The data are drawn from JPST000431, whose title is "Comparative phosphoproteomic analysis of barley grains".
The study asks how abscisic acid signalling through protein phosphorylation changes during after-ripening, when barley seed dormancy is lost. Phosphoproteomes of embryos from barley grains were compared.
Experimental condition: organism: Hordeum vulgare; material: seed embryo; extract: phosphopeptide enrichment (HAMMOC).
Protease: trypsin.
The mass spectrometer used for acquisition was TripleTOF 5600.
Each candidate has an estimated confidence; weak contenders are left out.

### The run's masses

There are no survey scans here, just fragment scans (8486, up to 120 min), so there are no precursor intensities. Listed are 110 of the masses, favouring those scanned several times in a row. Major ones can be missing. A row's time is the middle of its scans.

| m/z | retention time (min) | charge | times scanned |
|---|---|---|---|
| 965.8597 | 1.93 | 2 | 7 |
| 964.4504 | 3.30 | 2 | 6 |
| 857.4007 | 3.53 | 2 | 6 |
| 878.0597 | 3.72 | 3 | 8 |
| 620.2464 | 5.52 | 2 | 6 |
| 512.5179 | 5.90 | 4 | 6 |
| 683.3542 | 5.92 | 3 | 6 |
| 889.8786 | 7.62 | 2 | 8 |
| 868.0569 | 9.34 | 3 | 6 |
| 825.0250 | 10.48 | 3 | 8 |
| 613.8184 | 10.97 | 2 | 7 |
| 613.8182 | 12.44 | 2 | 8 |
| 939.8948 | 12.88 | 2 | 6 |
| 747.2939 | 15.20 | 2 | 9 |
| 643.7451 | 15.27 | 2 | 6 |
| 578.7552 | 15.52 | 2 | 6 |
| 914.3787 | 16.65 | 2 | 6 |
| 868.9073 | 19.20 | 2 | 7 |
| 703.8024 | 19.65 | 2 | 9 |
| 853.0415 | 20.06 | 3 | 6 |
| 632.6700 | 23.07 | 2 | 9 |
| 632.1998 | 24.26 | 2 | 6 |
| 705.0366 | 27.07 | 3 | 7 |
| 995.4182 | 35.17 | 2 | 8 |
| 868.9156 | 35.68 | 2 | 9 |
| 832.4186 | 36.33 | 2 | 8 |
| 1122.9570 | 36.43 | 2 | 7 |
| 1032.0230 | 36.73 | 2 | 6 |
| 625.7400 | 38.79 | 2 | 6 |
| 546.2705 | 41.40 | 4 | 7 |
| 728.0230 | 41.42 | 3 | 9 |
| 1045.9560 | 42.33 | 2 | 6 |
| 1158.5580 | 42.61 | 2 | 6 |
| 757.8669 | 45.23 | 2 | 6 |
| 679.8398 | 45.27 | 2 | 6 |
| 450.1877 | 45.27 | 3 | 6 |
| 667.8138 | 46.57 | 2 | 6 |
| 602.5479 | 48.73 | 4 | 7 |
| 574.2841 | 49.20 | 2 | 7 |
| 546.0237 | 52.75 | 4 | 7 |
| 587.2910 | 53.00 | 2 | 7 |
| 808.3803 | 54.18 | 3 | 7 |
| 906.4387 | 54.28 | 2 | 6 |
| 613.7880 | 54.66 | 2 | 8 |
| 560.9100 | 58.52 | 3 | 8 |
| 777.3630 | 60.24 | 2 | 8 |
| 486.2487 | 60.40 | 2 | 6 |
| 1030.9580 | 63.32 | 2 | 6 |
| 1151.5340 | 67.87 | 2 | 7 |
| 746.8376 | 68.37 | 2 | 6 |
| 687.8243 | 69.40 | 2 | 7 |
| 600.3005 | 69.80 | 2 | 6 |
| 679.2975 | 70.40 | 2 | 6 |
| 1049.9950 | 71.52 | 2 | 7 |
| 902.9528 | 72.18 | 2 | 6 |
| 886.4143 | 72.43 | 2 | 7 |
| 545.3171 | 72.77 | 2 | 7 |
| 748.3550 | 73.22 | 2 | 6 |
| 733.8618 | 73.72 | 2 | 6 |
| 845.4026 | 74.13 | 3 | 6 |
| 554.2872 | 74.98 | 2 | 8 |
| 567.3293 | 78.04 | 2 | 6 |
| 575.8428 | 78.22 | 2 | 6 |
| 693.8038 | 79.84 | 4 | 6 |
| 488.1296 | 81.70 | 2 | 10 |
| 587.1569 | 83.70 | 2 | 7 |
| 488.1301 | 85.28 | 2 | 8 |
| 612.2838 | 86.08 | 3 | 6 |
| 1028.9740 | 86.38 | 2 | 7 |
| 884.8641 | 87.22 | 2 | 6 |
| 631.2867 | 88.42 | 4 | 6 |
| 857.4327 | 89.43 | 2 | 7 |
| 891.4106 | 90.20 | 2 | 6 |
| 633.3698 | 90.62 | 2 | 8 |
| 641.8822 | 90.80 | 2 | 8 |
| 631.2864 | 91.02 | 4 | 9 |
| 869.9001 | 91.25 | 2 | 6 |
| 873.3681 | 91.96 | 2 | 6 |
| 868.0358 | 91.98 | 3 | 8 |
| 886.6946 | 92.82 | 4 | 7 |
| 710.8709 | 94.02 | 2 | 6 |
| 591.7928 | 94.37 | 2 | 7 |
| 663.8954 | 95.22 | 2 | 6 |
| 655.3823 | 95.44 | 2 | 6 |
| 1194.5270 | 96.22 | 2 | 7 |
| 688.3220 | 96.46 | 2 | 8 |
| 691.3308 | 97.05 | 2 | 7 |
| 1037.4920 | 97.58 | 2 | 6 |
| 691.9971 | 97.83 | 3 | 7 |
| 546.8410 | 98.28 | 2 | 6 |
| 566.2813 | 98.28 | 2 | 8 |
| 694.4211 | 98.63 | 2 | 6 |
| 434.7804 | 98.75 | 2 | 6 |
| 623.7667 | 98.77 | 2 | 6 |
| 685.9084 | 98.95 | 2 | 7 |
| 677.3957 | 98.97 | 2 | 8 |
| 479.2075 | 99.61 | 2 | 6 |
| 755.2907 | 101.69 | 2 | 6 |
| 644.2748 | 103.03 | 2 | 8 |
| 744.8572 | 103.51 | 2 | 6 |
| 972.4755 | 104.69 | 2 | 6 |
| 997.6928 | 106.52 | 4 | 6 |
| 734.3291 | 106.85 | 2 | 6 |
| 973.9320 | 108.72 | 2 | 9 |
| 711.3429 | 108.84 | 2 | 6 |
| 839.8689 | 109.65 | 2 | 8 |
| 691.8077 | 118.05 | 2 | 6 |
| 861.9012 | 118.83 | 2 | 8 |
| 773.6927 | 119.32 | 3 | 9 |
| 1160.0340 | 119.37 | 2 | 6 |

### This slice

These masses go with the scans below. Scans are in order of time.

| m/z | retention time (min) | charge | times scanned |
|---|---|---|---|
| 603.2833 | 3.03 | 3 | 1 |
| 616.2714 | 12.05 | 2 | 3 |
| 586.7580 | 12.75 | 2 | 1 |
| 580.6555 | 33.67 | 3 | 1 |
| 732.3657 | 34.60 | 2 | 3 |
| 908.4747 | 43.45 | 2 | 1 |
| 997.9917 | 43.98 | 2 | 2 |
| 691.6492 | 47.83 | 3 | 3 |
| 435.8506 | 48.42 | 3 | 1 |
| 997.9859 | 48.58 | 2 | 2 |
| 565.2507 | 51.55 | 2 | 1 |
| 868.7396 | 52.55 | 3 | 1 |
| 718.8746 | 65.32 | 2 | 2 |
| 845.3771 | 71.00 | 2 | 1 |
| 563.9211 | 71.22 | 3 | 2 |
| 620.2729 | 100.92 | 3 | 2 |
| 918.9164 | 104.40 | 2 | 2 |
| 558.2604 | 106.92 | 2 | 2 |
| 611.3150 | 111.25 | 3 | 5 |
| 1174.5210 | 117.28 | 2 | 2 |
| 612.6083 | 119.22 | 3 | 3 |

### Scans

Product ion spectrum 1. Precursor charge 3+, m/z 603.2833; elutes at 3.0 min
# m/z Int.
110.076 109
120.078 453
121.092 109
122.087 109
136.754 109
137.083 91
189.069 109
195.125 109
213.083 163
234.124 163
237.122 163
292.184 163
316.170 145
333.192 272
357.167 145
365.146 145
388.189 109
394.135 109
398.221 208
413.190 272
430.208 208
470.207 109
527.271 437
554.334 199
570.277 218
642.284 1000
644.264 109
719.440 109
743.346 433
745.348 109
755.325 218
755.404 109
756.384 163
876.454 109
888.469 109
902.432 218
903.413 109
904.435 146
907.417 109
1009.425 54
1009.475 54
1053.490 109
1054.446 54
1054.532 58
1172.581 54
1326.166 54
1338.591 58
Best hit: GTRDPDIFYTDGHGTR
Conf.: secure, 99%
Other possibilities: n/a
Assigned peaks: immonium F 120.078, y3+ 333.192, b4+ 430.208, y5+ 527.271, b6+ 642.284, y7+ 743.346, b8+ 902.432, y9+ 1053.490, b12+ 1338.591

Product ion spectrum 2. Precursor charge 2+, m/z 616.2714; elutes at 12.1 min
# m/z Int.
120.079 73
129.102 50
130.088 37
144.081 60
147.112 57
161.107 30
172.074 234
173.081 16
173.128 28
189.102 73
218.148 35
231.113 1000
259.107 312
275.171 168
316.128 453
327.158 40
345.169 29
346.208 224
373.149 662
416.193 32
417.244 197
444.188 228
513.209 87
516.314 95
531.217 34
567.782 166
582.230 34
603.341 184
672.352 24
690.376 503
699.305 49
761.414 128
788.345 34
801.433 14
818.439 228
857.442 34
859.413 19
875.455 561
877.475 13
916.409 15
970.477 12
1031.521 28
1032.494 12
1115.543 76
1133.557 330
Best hit: [Acetyl]-S[Phospho]FGGASSVAAGAK
Conf.: secure, 99%
Other possibilities: n/a
Assigned peaks: immonium F 120.079, y1-H2O+ 129.102, y1-NH3+ 130.088, y1+ 147.112, y2+ 218.148, b2-H3PO4+ 259.107, y3+ 275.171, b3-H3PO4+ 316.128, y4+ 346.208, b4-H3PO4+ 373.149, y5+ 417.244, b5-H3PO4+ 444.188, y6+ 516.314, b6-H3PO4+ 531.217, y7+ 603.341, y8+ 690.376, y9+ 761.414, y10+ 818.439, y11-H2O+ 857.442, y11+ 875.455, b11-H3PO4+ 916.409

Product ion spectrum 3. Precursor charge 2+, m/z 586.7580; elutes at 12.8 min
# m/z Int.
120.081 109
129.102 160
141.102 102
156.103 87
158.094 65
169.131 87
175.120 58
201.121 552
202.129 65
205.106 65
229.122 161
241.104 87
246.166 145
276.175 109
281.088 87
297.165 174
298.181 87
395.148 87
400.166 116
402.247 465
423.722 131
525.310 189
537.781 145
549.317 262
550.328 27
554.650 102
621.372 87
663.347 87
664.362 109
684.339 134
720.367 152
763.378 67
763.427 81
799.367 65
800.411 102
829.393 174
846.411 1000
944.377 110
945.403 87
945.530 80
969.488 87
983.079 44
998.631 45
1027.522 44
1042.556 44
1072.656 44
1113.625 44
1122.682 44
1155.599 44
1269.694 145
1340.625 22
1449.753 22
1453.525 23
Best hit: DIGS[Phospho]GNFGVAR
Conf.: secure, 99%
Other possibilities: n/a
Assigned peaks: immonium F 120.081, y1-NH3+ 158.094, y1+ 175.120, a2+ 201.121, b2+ 229.122, y4+ 402.247, y9-H3PO4++ 423.722, y5+ 549.317, y6+ 663.347, y7+ 720.367, b9-H3PO4+ 829.393, y9-H3PO4+ 846.411

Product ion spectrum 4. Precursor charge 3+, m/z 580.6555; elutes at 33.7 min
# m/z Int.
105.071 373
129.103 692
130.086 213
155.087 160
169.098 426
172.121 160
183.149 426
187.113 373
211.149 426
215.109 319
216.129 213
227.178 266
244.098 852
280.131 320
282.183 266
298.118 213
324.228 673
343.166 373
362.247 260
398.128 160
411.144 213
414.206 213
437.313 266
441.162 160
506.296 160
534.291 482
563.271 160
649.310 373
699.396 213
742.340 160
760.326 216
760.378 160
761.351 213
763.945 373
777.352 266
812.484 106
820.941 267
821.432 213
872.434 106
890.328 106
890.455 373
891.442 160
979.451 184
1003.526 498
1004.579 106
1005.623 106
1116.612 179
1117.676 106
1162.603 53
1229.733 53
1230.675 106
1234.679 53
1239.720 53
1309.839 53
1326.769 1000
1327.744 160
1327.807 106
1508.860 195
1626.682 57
Best hit: VDQAPLILIQDGDSKK
Conf.: secure, 99%
Other possibilities: n/a
Assigned peaks: y1-H2O+ 129.103, y1-NH3+ 130.086, PLI internal 324.228, b3+ 343.166, b4+ 414.206, PLIL internal 437.313, y5+ 534.291, y6+ 649.310, y13++ 699.396, y15++ 820.941, y8-H2O+ 872.434, y8+ 890.455, y9+ 1003.526, y10+ 1116.612, y11+ 1229.733, y12+ 1326.769, y14-NH3+ 1508.860

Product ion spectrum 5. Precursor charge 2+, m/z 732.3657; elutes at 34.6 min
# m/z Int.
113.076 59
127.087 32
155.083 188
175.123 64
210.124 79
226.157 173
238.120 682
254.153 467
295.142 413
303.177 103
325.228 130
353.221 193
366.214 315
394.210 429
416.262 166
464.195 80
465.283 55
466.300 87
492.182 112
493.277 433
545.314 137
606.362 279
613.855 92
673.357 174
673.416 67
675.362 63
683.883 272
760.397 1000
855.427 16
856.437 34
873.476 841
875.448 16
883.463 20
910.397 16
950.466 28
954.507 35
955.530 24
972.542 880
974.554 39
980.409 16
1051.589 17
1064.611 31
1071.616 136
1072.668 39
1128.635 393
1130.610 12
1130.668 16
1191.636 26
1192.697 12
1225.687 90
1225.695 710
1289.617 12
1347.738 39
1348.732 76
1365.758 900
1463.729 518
Best hit: S[Phospho]APGVVLSQEIQR
Conf.: secure, 99%
Other possibilities: n/a
Assigned peaks: PG-CO internal 127.087, PG internal 155.083, b3-H3PO4+ 238.120, b4-H3PO4+ 295.142, y2+ 303.177, PGVV internal 353.221, b5-H3PO4+ 394.210, y3+ 416.262, PGVVL internal 466.300, b5+ 492.182, b6-H3PO4+ 493.277, y4+ 545.314, b7-H3PO4+ 606.362, y5+ 673.357, y6+ 760.397, y7-NH3+ 856.437, y7+ 873.476, y8-NH3+ 955.530, y8+ 972.542, y9+ 1071.616, y10+ 1128.635, b12-H3PO4+ 1191.636, y11+ 1225.687, b12+ 1289.617, precursor+ 1463.729

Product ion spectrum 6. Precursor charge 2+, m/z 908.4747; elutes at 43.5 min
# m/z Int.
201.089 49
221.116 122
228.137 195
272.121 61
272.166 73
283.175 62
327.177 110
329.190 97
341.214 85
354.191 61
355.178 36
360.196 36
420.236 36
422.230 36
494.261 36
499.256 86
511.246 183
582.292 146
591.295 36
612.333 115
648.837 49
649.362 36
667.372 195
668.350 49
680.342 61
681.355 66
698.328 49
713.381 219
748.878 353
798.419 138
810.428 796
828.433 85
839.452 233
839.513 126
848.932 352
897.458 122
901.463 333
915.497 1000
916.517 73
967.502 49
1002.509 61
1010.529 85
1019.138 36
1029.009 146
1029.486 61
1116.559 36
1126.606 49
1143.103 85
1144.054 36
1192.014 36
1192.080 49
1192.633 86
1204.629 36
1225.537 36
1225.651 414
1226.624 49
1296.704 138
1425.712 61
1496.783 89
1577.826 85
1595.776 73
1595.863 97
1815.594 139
Best hit: NRLDLTTTPGGVAEAVTT
Conf.: secure, 99%
Other possibilities: n/a
Assigned peaks: y2+ 221.116, AEA internal 272.121, b4+ 499.256, y6+ 591.295, b13++ 648.837, b6+ 713.381, b15++ 748.878, b16++ 798.419, b17++ 848.932, y10+ 901.463, b8+ 915.497, y11+ 1002.509, b11+ 1126.606, y13+ 1204.629, b12+ 1225.651, b13+ 1296.704, b14+ 1425.712, b15+ 1496.783, b16-H2O+ 1577.826, b16+ 1595.863

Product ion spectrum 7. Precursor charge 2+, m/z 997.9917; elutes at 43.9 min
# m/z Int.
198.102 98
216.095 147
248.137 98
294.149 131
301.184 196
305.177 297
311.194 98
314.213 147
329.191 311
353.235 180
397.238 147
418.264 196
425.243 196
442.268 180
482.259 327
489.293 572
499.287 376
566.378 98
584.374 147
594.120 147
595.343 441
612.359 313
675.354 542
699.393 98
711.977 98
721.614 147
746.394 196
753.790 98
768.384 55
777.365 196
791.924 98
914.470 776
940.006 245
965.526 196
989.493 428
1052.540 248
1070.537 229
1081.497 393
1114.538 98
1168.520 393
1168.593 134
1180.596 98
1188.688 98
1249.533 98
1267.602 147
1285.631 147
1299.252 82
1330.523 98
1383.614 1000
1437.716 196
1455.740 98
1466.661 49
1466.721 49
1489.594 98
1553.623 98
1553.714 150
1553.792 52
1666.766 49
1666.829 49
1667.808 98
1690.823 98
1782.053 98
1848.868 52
Best hit: QSLIGISQSS[Phospho]PAAGEALSAK
Conf.: probable, 85%
Other possibilities: QSLIGISQS[Phospho]SPAAGEALSAK (outside chance, 10%)
Assigned peaks (best match): b2+ 216.095, a3+ 301.184, y3+ 305.177, y4+ 418.264, b4-NH3+ 425.243, b4+ 442.268, b5-NH3+ 482.259, b5+ 499.287, a6+ 584.374, b6-NH3+ 595.343, b6+ 612.359, y7+ 675.354, b7+ 699.393, y8+ 746.394, y16++ 777.365, precursor-NH3++ 989.493, y12-H3PO4+ 1070.537, b10+ 1081.497, y12+ 1168.520, y14-H3PO4+ 1285.631, y14+ 1383.614, y16-H3PO4+ 1455.740, y16+ 1553.714, y17+ 1666.829, b17+ 1690.823, b19+ 1848.868

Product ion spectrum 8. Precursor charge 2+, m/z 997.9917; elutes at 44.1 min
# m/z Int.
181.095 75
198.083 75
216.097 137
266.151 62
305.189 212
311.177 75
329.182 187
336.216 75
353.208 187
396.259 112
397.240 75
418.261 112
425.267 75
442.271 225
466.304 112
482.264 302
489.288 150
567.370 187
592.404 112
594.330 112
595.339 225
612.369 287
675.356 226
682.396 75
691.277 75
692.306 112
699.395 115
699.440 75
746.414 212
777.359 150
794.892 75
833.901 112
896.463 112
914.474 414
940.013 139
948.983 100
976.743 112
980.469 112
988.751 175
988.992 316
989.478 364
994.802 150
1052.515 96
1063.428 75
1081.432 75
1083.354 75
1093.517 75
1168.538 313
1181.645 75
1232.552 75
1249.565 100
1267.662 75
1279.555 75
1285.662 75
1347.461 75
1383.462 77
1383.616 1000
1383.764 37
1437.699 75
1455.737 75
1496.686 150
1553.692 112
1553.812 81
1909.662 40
Same precursor as scan 7 and at about the same time. The peaks in common include scan 7's b6+, b7+, y4+, y7+, y12+, y14+, y16+ and y16++.
Best hit: QSLIGISQSS[Phospho]PAAGEALSAK
Conf.: favoured, 80%
Other possibilities: QSLIGISQS[Phospho]SPAAGEALSAK (outside chance, 15%)
Assigned peaks (best match): b2-H2O+ 198.083, b2+ 216.097, b3-H2O+ 311.177, b3+ 329.182, y4+ 418.261, b4+ 442.271, b5-NH3+ 482.264, b6-NH3+ 595.339, b6+ 612.369, y7+ 675.356, y14++ 692.306, b7+ 699.395, y8+ 746.414, y16++ 777.359, y17++ 833.901, b9-H2O+ 896.463, b9+ 914.474, precursor-H3PO4++ 948.983, precursor-H2O++ 988.992, precursor-NH3++ 989.478, y12+ 1168.538, b12-NH3+ 1232.552, b12+ 1249.565, y13-NH3+ 1279.555, y14-H3PO4+ 1285.662, y14+ 1383.616, y16-H3PO4+ 1455.737, y15+ 1496.686, y16+ 1553.692

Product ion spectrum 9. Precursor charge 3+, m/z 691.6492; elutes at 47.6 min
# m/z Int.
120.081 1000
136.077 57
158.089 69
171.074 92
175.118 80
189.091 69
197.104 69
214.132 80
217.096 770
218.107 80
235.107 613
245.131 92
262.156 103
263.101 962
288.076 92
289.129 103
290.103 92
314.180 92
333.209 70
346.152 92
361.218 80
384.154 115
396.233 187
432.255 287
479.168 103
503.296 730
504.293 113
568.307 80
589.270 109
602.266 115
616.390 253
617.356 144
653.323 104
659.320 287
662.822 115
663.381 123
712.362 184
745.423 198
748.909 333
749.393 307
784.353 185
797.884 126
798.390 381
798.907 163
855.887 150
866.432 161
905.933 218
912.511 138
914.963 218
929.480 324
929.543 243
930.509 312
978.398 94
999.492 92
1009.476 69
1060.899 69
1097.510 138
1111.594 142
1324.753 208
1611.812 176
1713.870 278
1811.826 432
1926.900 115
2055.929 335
Best hit: FDTDGDGRISPS[Phospho]ELAAVSR
Conf.: uncertain, 60%
Other possibilities: FDTDGDGRIS[Phospho]PSELAAVSR (uncertain, 40%)
Assigned peaks (best match): immonium F 120.081, y1+ 175.118, GR internal 214.132, a2+ 235.107, b2+ 263.101, y3+ 361.218, y4+ 432.255, b4+ 479.168, y5+ 503.296, y6+ 616.390, y7+ 745.423, y15-H3PO4++ 748.909, y15++ 797.884, y17++ 905.933, y9+ 1009.476, y11-H3PO4+ 1111.594, y13-H3PO4+ 1324.753, y16-H3PO4+ 1611.812

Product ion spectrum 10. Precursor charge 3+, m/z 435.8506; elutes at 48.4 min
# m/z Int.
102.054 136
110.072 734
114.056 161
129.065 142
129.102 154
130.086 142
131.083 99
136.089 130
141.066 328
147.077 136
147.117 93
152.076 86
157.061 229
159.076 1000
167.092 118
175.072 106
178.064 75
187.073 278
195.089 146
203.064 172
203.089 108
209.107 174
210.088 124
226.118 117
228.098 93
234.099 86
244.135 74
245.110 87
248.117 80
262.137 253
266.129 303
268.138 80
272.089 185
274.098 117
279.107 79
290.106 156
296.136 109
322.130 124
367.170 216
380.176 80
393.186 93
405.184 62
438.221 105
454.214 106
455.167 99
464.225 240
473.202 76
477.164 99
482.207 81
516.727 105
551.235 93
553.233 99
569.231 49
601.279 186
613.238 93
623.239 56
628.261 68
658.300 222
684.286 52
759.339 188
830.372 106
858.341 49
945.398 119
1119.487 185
Best hit: DASSDATGHAMDK
Conf.: secure, 99%
Other possibilities: n/a
Assigned peaks: immonium H 110.072, y1-H2O+ 129.102, y1-NH3+ 130.086, SS-CO internal 147.077, SS-H2O internal 157.061, a2+ 159.076, GH-CO internal 167.092, SS internal 175.072, b2+ 187.073, GH internal 195.089, y2-NH3+ 245.110, y2+ 262.137, b3+ 274.098, TGH internal 296.136, ATGH internal 367.170, y7++ 380.176, y3+ 393.186, y4+ 464.225, y9++ 473.202, y10++ 516.727, y11-H2O++ 551.235, y5+ 601.279, y6+ 658.300, y7+ 759.339, y8+ 830.372, y9+ 945.398, y11+ 1119.487

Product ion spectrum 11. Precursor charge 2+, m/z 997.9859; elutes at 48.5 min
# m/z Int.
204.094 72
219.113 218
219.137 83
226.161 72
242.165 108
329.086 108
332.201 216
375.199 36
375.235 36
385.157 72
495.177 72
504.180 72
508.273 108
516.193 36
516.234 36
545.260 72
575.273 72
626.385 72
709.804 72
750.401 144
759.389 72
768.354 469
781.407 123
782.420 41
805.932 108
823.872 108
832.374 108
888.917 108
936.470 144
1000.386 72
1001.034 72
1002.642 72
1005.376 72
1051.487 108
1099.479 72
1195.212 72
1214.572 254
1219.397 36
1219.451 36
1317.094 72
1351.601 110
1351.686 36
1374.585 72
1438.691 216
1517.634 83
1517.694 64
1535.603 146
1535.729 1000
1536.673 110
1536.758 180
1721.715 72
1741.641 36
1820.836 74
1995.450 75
Best hit: AFLQPSHYDADEIAYVR
Conf.: secure, 99%
Other possibilities: n/a
Assigned peaks: b2+ 219.113, b3+ 332.201, y6+ 750.401, y13++ 768.354, b7+ 781.407, y14-NH3++ 823.872, y14++ 832.374, y15++ 888.917, y8+ 936.470, y9+ 1051.487, y10+ 1214.572, y11+ 1351.601, b12+ 1374.585, y13-H2O+ 1517.694, y13+ 1535.729, b16+ 1820.836

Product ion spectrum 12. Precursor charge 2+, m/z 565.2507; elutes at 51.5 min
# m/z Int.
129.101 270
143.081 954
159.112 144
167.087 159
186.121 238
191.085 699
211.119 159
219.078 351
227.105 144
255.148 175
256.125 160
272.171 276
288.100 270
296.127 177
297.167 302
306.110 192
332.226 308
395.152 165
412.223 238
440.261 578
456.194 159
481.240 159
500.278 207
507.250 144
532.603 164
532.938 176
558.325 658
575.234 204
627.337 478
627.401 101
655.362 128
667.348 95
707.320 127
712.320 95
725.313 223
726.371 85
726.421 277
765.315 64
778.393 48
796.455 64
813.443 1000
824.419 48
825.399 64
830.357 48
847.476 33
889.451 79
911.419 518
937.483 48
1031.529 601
Best hit: SMSVS[Phospho]PEGKK
Conf.: secure, 99%
Other possibilities: n/a
Assigned peaks: y1-H2O+ 129.101, GK internal 186.121, a2+ 191.085, b2+ 219.078, b3-H2O+ 288.100, b3+ 306.110, y3+ 332.226, y5+ 558.325, y6-H3PO4+ 627.337, y6-H2O+ 707.320, y6+ 725.313, y7-H3PO4+ 726.421, y8-H3PO4+ 813.443, y8+ 911.419

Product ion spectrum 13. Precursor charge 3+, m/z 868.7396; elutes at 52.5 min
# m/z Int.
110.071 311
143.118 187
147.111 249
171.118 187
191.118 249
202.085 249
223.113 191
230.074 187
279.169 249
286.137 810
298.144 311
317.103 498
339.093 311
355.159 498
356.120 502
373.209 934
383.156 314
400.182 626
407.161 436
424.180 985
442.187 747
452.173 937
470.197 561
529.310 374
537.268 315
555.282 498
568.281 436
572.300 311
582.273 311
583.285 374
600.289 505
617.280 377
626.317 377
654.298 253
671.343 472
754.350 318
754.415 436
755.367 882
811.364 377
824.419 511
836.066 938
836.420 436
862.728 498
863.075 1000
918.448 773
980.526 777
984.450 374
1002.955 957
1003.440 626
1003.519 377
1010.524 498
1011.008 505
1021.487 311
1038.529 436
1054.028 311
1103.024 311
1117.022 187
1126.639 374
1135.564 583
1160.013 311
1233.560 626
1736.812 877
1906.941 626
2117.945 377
Best hit: LGDNSLATLDFSHPDVS[Phospho]PERPEK
Conf.: secure, 99%
Other possibilities: n/a
Assigned peaks: immonium H 110.071, a2+ 143.118, y1+ 147.111, b3+ 286.137, y3+ 373.209, b4-NH3+ 383.156, b4+ 400.182, b5-NH3+ 470.197, y4+ 529.310, y10-H3PO4++ 568.281, b6+ 600.289, y10++ 617.280, b7-NH3+ 654.298, b7+ 671.343, b8-NH3+ 755.367, y7-H3PO4+ 824.419, precursor-H3PO4+++ 836.066, precursor-H2O+++ 862.728, precursor-NH3+++ 863.075, y16-H3PO4++ 918.448, y17++ 1002.955, y18-H3PO4++ 1010.524, y8+ 1021.487, y9-H3PO4+ 1038.529, y19-H3PO4++ 1054.028, y19++ 1103.024, y10-H3PO4+ 1135.564, y20++ 1160.013, y10+ 1233.560, y17-H3PO4+ 1906.941

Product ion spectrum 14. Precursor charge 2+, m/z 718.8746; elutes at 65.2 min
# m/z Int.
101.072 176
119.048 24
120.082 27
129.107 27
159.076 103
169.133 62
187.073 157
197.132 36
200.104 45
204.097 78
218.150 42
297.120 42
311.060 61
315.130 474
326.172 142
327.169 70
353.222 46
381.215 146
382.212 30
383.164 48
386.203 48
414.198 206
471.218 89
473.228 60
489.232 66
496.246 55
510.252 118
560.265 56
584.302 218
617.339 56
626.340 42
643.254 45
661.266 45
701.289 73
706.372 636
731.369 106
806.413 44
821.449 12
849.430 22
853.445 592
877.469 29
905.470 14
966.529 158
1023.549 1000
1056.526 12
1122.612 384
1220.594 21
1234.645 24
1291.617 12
Best hit: DAQVGLFPVEYAK
Conf.: secure, 99%
Other possibilities: n/a
Assigned peaks: immonium Q 101.072, immonium F 120.082, a2+ 159.076, b2+ 187.073, AQ internal 200.104, y2+ 218.150, b3-H2O+ 297.120, b3+ 315.130, PVE internal 326.172, y3+ 381.215, a4+ 386.203, b4+ 414.198, b5+ 471.218, PVEY internal 489.232, y4+ 510.252, b6+ 584.302, y6+ 706.372, b7+ 731.369, y7+ 853.445, y8+ 966.529, y9+ 1023.549, b10+ 1056.526, y10+ 1122.612

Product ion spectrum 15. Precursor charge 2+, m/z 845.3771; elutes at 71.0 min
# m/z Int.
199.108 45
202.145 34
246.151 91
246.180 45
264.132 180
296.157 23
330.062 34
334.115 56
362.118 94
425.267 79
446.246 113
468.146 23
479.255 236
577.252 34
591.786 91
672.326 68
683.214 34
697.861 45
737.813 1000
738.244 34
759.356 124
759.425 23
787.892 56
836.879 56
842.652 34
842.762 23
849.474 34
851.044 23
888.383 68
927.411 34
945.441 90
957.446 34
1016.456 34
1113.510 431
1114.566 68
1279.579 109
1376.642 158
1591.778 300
Best hit: SKPPS[Phospho]PAGESPEAEAR
Conf.: secure, 99%
Other possibilities: n/a
Assigned peaks: b2-NH3+ 199.108, y2+ 246.151, b3-NH3+ 296.157, b5-H3PO4+ 479.255, y6+ 672.326, y14++ 737.813, y7+ 759.356, y9-H2O+ 927.411, y10+ 1016.456, y11+ 1113.510, y13-H3PO4+ 1279.579, y14-H3PO4+ 1376.642

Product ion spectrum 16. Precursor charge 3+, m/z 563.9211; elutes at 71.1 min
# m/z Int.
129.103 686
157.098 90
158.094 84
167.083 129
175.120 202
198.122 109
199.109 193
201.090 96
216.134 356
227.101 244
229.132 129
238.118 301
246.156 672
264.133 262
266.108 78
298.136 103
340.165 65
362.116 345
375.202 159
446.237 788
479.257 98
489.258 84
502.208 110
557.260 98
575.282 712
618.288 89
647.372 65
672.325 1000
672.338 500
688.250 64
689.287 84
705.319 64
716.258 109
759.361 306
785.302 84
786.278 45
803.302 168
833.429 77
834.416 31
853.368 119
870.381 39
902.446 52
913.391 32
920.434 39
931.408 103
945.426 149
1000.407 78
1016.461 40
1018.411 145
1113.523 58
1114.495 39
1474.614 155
The same neutral mass as scan 15, in a different charge state and at about the same time. Shared peaks include scan 15's y2+, y6+, y7+, y10+ and y11+.
Best hit: SKPPS[Phospho]PAGESPEAEAR
Conf.: secure, 98%
Other possibilities: n/a
Assigned peaks: b3++ 157.098, y1-NH3+ 158.094, y1+ 175.120, b2-H2O+ 198.122, b2-NH3+ 199.109, b2+ 216.134, PE internal 227.101, y2-NH3+ 229.132, y2+ 246.156, y3+ 375.202, y4+ 446.237, b5-H3PO4+ 479.257, y11++ 557.260, y5+ 575.282, y6+ 672.325, y13++ 689.287, y7+ 759.361, b9-H3PO4+ 833.429, y8-H2O+ 870.381, b9-H2O+ 913.391, b10-H3PO4+ 920.434, b9+ 931.408, y9+ 945.426, b10-H2O+ 1000.407, y10+ 1016.461, b10+ 1018.411, y11+ 1113.523, y14+ 1474.614

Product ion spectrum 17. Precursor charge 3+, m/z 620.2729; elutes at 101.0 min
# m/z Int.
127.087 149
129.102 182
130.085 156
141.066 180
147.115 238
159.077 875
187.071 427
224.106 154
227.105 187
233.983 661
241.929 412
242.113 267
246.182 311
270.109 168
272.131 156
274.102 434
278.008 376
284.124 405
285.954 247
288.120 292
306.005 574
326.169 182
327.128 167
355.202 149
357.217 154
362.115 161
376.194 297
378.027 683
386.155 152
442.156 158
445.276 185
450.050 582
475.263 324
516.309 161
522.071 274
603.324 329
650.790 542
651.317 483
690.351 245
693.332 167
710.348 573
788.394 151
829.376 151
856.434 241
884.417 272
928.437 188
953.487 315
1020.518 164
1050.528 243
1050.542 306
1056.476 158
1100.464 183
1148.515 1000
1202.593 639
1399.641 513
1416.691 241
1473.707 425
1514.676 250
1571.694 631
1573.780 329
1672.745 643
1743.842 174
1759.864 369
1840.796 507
Best hit: DATGDVGDRTGS[Phospho]MAAQVK
Conf.: favoured, 75%
Other possibilities: DATGDVGDRT[Phospho]GSMAAQVK (outside chance, 20%)
Assigned peaks (best match): y1-H2O+ 129.102, y1-NH3+ 130.085, y1+ 147.115, a2+ 159.077, b2+ 187.071, y2+ 246.182, b3-H2O+ 270.109, TGD internal 274.102, b3+ 288.120, b4-H2O+ 327.128, y3-NH3+ 357.217, b5-H2O+ 442.156, y4+ 445.276, y5+ 516.309, y12++ 650.790, y12-H3PO4+ 1202.593, y13+ 1399.641, y14-H3PO4+ 1416.691, y15-H3PO4+ 1473.707, y14+ 1514.676, y15+ 1571.694, y16+ 1672.745

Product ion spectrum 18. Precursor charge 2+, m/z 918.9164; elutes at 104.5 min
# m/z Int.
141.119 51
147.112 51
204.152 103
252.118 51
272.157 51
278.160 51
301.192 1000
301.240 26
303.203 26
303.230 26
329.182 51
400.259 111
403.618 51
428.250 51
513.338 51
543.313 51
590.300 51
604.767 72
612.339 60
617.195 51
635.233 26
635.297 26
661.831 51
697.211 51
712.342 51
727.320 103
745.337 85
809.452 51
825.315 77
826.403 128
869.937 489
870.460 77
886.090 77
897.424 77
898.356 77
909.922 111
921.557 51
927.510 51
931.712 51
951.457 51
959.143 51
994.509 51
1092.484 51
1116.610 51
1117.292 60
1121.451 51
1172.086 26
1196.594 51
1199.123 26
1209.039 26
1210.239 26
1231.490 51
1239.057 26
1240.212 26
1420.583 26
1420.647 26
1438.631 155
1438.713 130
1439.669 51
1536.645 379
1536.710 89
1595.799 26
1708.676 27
Best hit: KAEVDSDPES[Phospho]GELVPGK
Conf.: probable, 95%
Other possibilities: n/a
Assigned peaks: y1+ 147.112, y3+ 301.192, b3+ 329.182, y4+ 400.259, b4+ 428.250, y5+ 513.338, b7-H2O+ 727.320, b7+ 745.337, precursor-H3PO4++ 869.937, precursor-H2O++ 909.922, y10-H3PO4+ 994.509, y10+ 1092.484, y12-H3PO4+ 1196.594, b14+ 1536.645

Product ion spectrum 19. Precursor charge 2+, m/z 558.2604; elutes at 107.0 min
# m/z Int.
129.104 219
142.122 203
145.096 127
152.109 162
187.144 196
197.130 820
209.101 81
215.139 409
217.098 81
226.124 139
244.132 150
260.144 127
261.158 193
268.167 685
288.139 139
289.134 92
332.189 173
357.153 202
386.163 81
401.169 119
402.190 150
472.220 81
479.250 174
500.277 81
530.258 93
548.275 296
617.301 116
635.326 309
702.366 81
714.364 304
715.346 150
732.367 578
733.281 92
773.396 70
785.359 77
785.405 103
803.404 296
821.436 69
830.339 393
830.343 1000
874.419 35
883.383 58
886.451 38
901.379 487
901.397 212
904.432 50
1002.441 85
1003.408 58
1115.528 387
Best hit: LTAPSS[Phospho]FANK
Conf.: probable, 85%
Other possibilities: LTAPS[Phospho]SFANK (outside chance, 15%)
Assigned peaks (best match): y1-H2O+ 129.104, a2+ 187.144, b2-H2O+ 197.130, b2+ 215.139, y2-NH3+ 244.132, y2+ 261.158, b3-H2O+ 268.167, y3+ 332.189, y5-H3PO4+ 548.275, y6-H3PO4+ 635.326, y7-H3PO4+ 732.367, y6+ 733.281, y8-H3PO4+ 803.404, y7+ 830.343, y8-H2O+ 883.383, y8+ 901.379, y9+ 1002.441

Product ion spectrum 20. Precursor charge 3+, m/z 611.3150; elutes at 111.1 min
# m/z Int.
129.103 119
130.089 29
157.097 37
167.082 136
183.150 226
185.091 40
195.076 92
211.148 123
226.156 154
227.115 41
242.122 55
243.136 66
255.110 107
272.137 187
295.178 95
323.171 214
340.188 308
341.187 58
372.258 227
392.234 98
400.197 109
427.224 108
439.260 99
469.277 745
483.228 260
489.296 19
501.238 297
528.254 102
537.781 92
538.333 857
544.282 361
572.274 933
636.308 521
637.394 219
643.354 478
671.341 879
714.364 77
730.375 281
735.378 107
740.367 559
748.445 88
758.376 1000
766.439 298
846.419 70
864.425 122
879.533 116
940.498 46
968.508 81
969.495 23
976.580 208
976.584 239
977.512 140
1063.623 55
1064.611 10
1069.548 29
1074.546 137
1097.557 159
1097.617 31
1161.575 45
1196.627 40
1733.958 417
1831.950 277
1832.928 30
Best hit: RDQTAVSPLEVPS[Phospho]PKK
Conf.: secure, 99%
Other possibilities: n/a
Assigned peaks: y1-H2O+ 129.103, y1-NH3+ 130.089, SP-CO internal 157.097, SP-H2O internal 167.082, SP internal 185.091, PK internal 226.156, b4-H2O++ 242.122, b2-NH3+ 255.110, b2+ 272.137, y3+ 372.258, b3+ 400.197, b4-H2O+ 483.228, b4+ 501.238, y9++ 537.781, y5-H3PO4+ 538.333, a5+ 544.282, b5+ 572.274, y5+ 636.308, y6-H3PO4+ 637.394, b6+ 671.341, b14-H3PO4++ 730.375, y6+ 735.378, b7-H2O+ 740.367, b7+ 758.376, y7-H3PO4+ 766.439, y7-H2O+ 846.419, y7+ 864.425, y8-H3PO4+ 879.533, b9+ 968.508, y9-H3PO4+ 976.584, y8+ 977.512, y10-H3PO4+ 1063.623, y9+ 1074.546, b10+ 1097.557, y10+ 1161.575, b11+ 1196.627

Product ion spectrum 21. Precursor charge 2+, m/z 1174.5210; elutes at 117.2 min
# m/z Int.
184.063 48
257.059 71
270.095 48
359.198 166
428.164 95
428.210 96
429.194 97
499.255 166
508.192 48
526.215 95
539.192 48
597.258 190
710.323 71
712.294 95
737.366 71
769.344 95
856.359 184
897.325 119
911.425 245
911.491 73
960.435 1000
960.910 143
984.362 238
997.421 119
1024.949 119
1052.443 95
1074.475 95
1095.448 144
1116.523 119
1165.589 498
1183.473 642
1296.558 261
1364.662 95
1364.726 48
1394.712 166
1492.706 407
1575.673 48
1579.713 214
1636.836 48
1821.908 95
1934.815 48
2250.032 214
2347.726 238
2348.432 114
Best hit: AEVEPDQSPVIAQSGGADAS[Phospho]PSR
Conf.: probable, 85%
Other possibilities: n/a
Assigned peaks: y3+ 359.198, b4+ 429.194, y5-H3PO4+ 499.255, y4-H2O+ 508.192, b7+ 769.344, b8+ 856.359, y19-H3PO4++ 911.425, y19++ 960.435, y10+ 984.362, y20++ 1024.949, y21++ 1074.475, b11+ 1165.589, y12+ 1183.473, y13+ 1296.558, b13+ 1364.662, y15-H3PO4+ 1394.712, y15+ 1492.706, y16+ 1579.713, y19-H3PO4+ 1821.908

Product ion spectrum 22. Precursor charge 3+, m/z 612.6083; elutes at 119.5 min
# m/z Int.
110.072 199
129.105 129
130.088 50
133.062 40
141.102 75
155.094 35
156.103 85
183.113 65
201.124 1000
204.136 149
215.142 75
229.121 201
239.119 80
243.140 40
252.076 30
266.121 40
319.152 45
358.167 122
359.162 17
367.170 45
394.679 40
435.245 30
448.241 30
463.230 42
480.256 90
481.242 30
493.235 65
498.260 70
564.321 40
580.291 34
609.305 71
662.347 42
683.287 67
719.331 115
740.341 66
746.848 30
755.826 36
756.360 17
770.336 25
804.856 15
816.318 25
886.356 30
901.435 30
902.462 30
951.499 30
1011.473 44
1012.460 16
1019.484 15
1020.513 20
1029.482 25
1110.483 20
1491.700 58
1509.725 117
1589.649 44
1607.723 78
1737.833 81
Best hit: DIEITHQIS[Phospho]PESSDGK
Conf.: probable, 95%
Other possibilities: n/a
Assigned peaks: immonium H 110.072, y1-H2O+ 129.105, y1-NH3+ 130.088, a2+ 201.124, y2+ 204.136, IT internal 215.142, b2+ 229.121, TH internal 239.119, IE internal 243.140, b3+ 358.167, y8-H3PO4++ 394.679, y5+ 493.235, y12++ 683.287, y7+ 719.331, y9-H3PO4+ 901.435, y10-H3PO4+ 1029.482, y14-H3PO4+ 1509.725, y14+ 1607.723

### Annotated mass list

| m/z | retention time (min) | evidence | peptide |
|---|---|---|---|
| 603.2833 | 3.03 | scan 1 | GTRDPDIFYTDGHGTR |
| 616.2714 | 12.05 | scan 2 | [Acetyl]-S[Phospho]FGGASSVAAGAK |
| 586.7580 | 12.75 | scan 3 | DIGS[Phospho]GNFGVAR |
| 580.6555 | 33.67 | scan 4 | VDQAPLILIQDGDSKK |
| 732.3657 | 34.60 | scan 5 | S[Phospho]APGVVLSQEIQR |
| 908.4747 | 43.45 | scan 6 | NRLDLTTTPGGVAEAVTT |
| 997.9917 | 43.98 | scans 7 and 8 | QSLIGISQSS[Phospho]PAAGEALSAK (site uncertain) |
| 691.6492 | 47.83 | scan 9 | FDTDGDGRISPS[Phospho]ELAAVSR (site uncertain) |
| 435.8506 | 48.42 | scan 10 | DASSDATGHAMDK |
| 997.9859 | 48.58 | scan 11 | AFLQPSHYDADEIAYVR |
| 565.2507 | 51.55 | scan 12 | SMSVS[Phospho]PEGKK |
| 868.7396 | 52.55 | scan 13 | LGDNSLATLDFSHPDVS[Phospho]PERPEK |
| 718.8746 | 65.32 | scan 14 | DAQVGLFPVEYAK |
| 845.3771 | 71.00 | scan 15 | SKPPS[Phospho]PAGESPEAEAR |
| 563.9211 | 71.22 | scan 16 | SKPPS[Phospho]PAGESPEAEAR |
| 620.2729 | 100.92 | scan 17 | DATGDVGDRTGS[Phospho]MAAQVK (site uncertain) |
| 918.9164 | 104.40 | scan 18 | KAEVDSDPES[Phospho]GELVPGK |
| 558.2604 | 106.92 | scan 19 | LTAPSS[Phospho]FANK (site uncertain) |
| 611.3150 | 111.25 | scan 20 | RDQTAVSPLEVPS[Phospho]PKK |
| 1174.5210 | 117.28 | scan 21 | AEVEPDQSPVIAQSGGADAS[Phospho]PSR |
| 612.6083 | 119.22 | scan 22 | DIEITHQIS[Phospho]PESSDGK |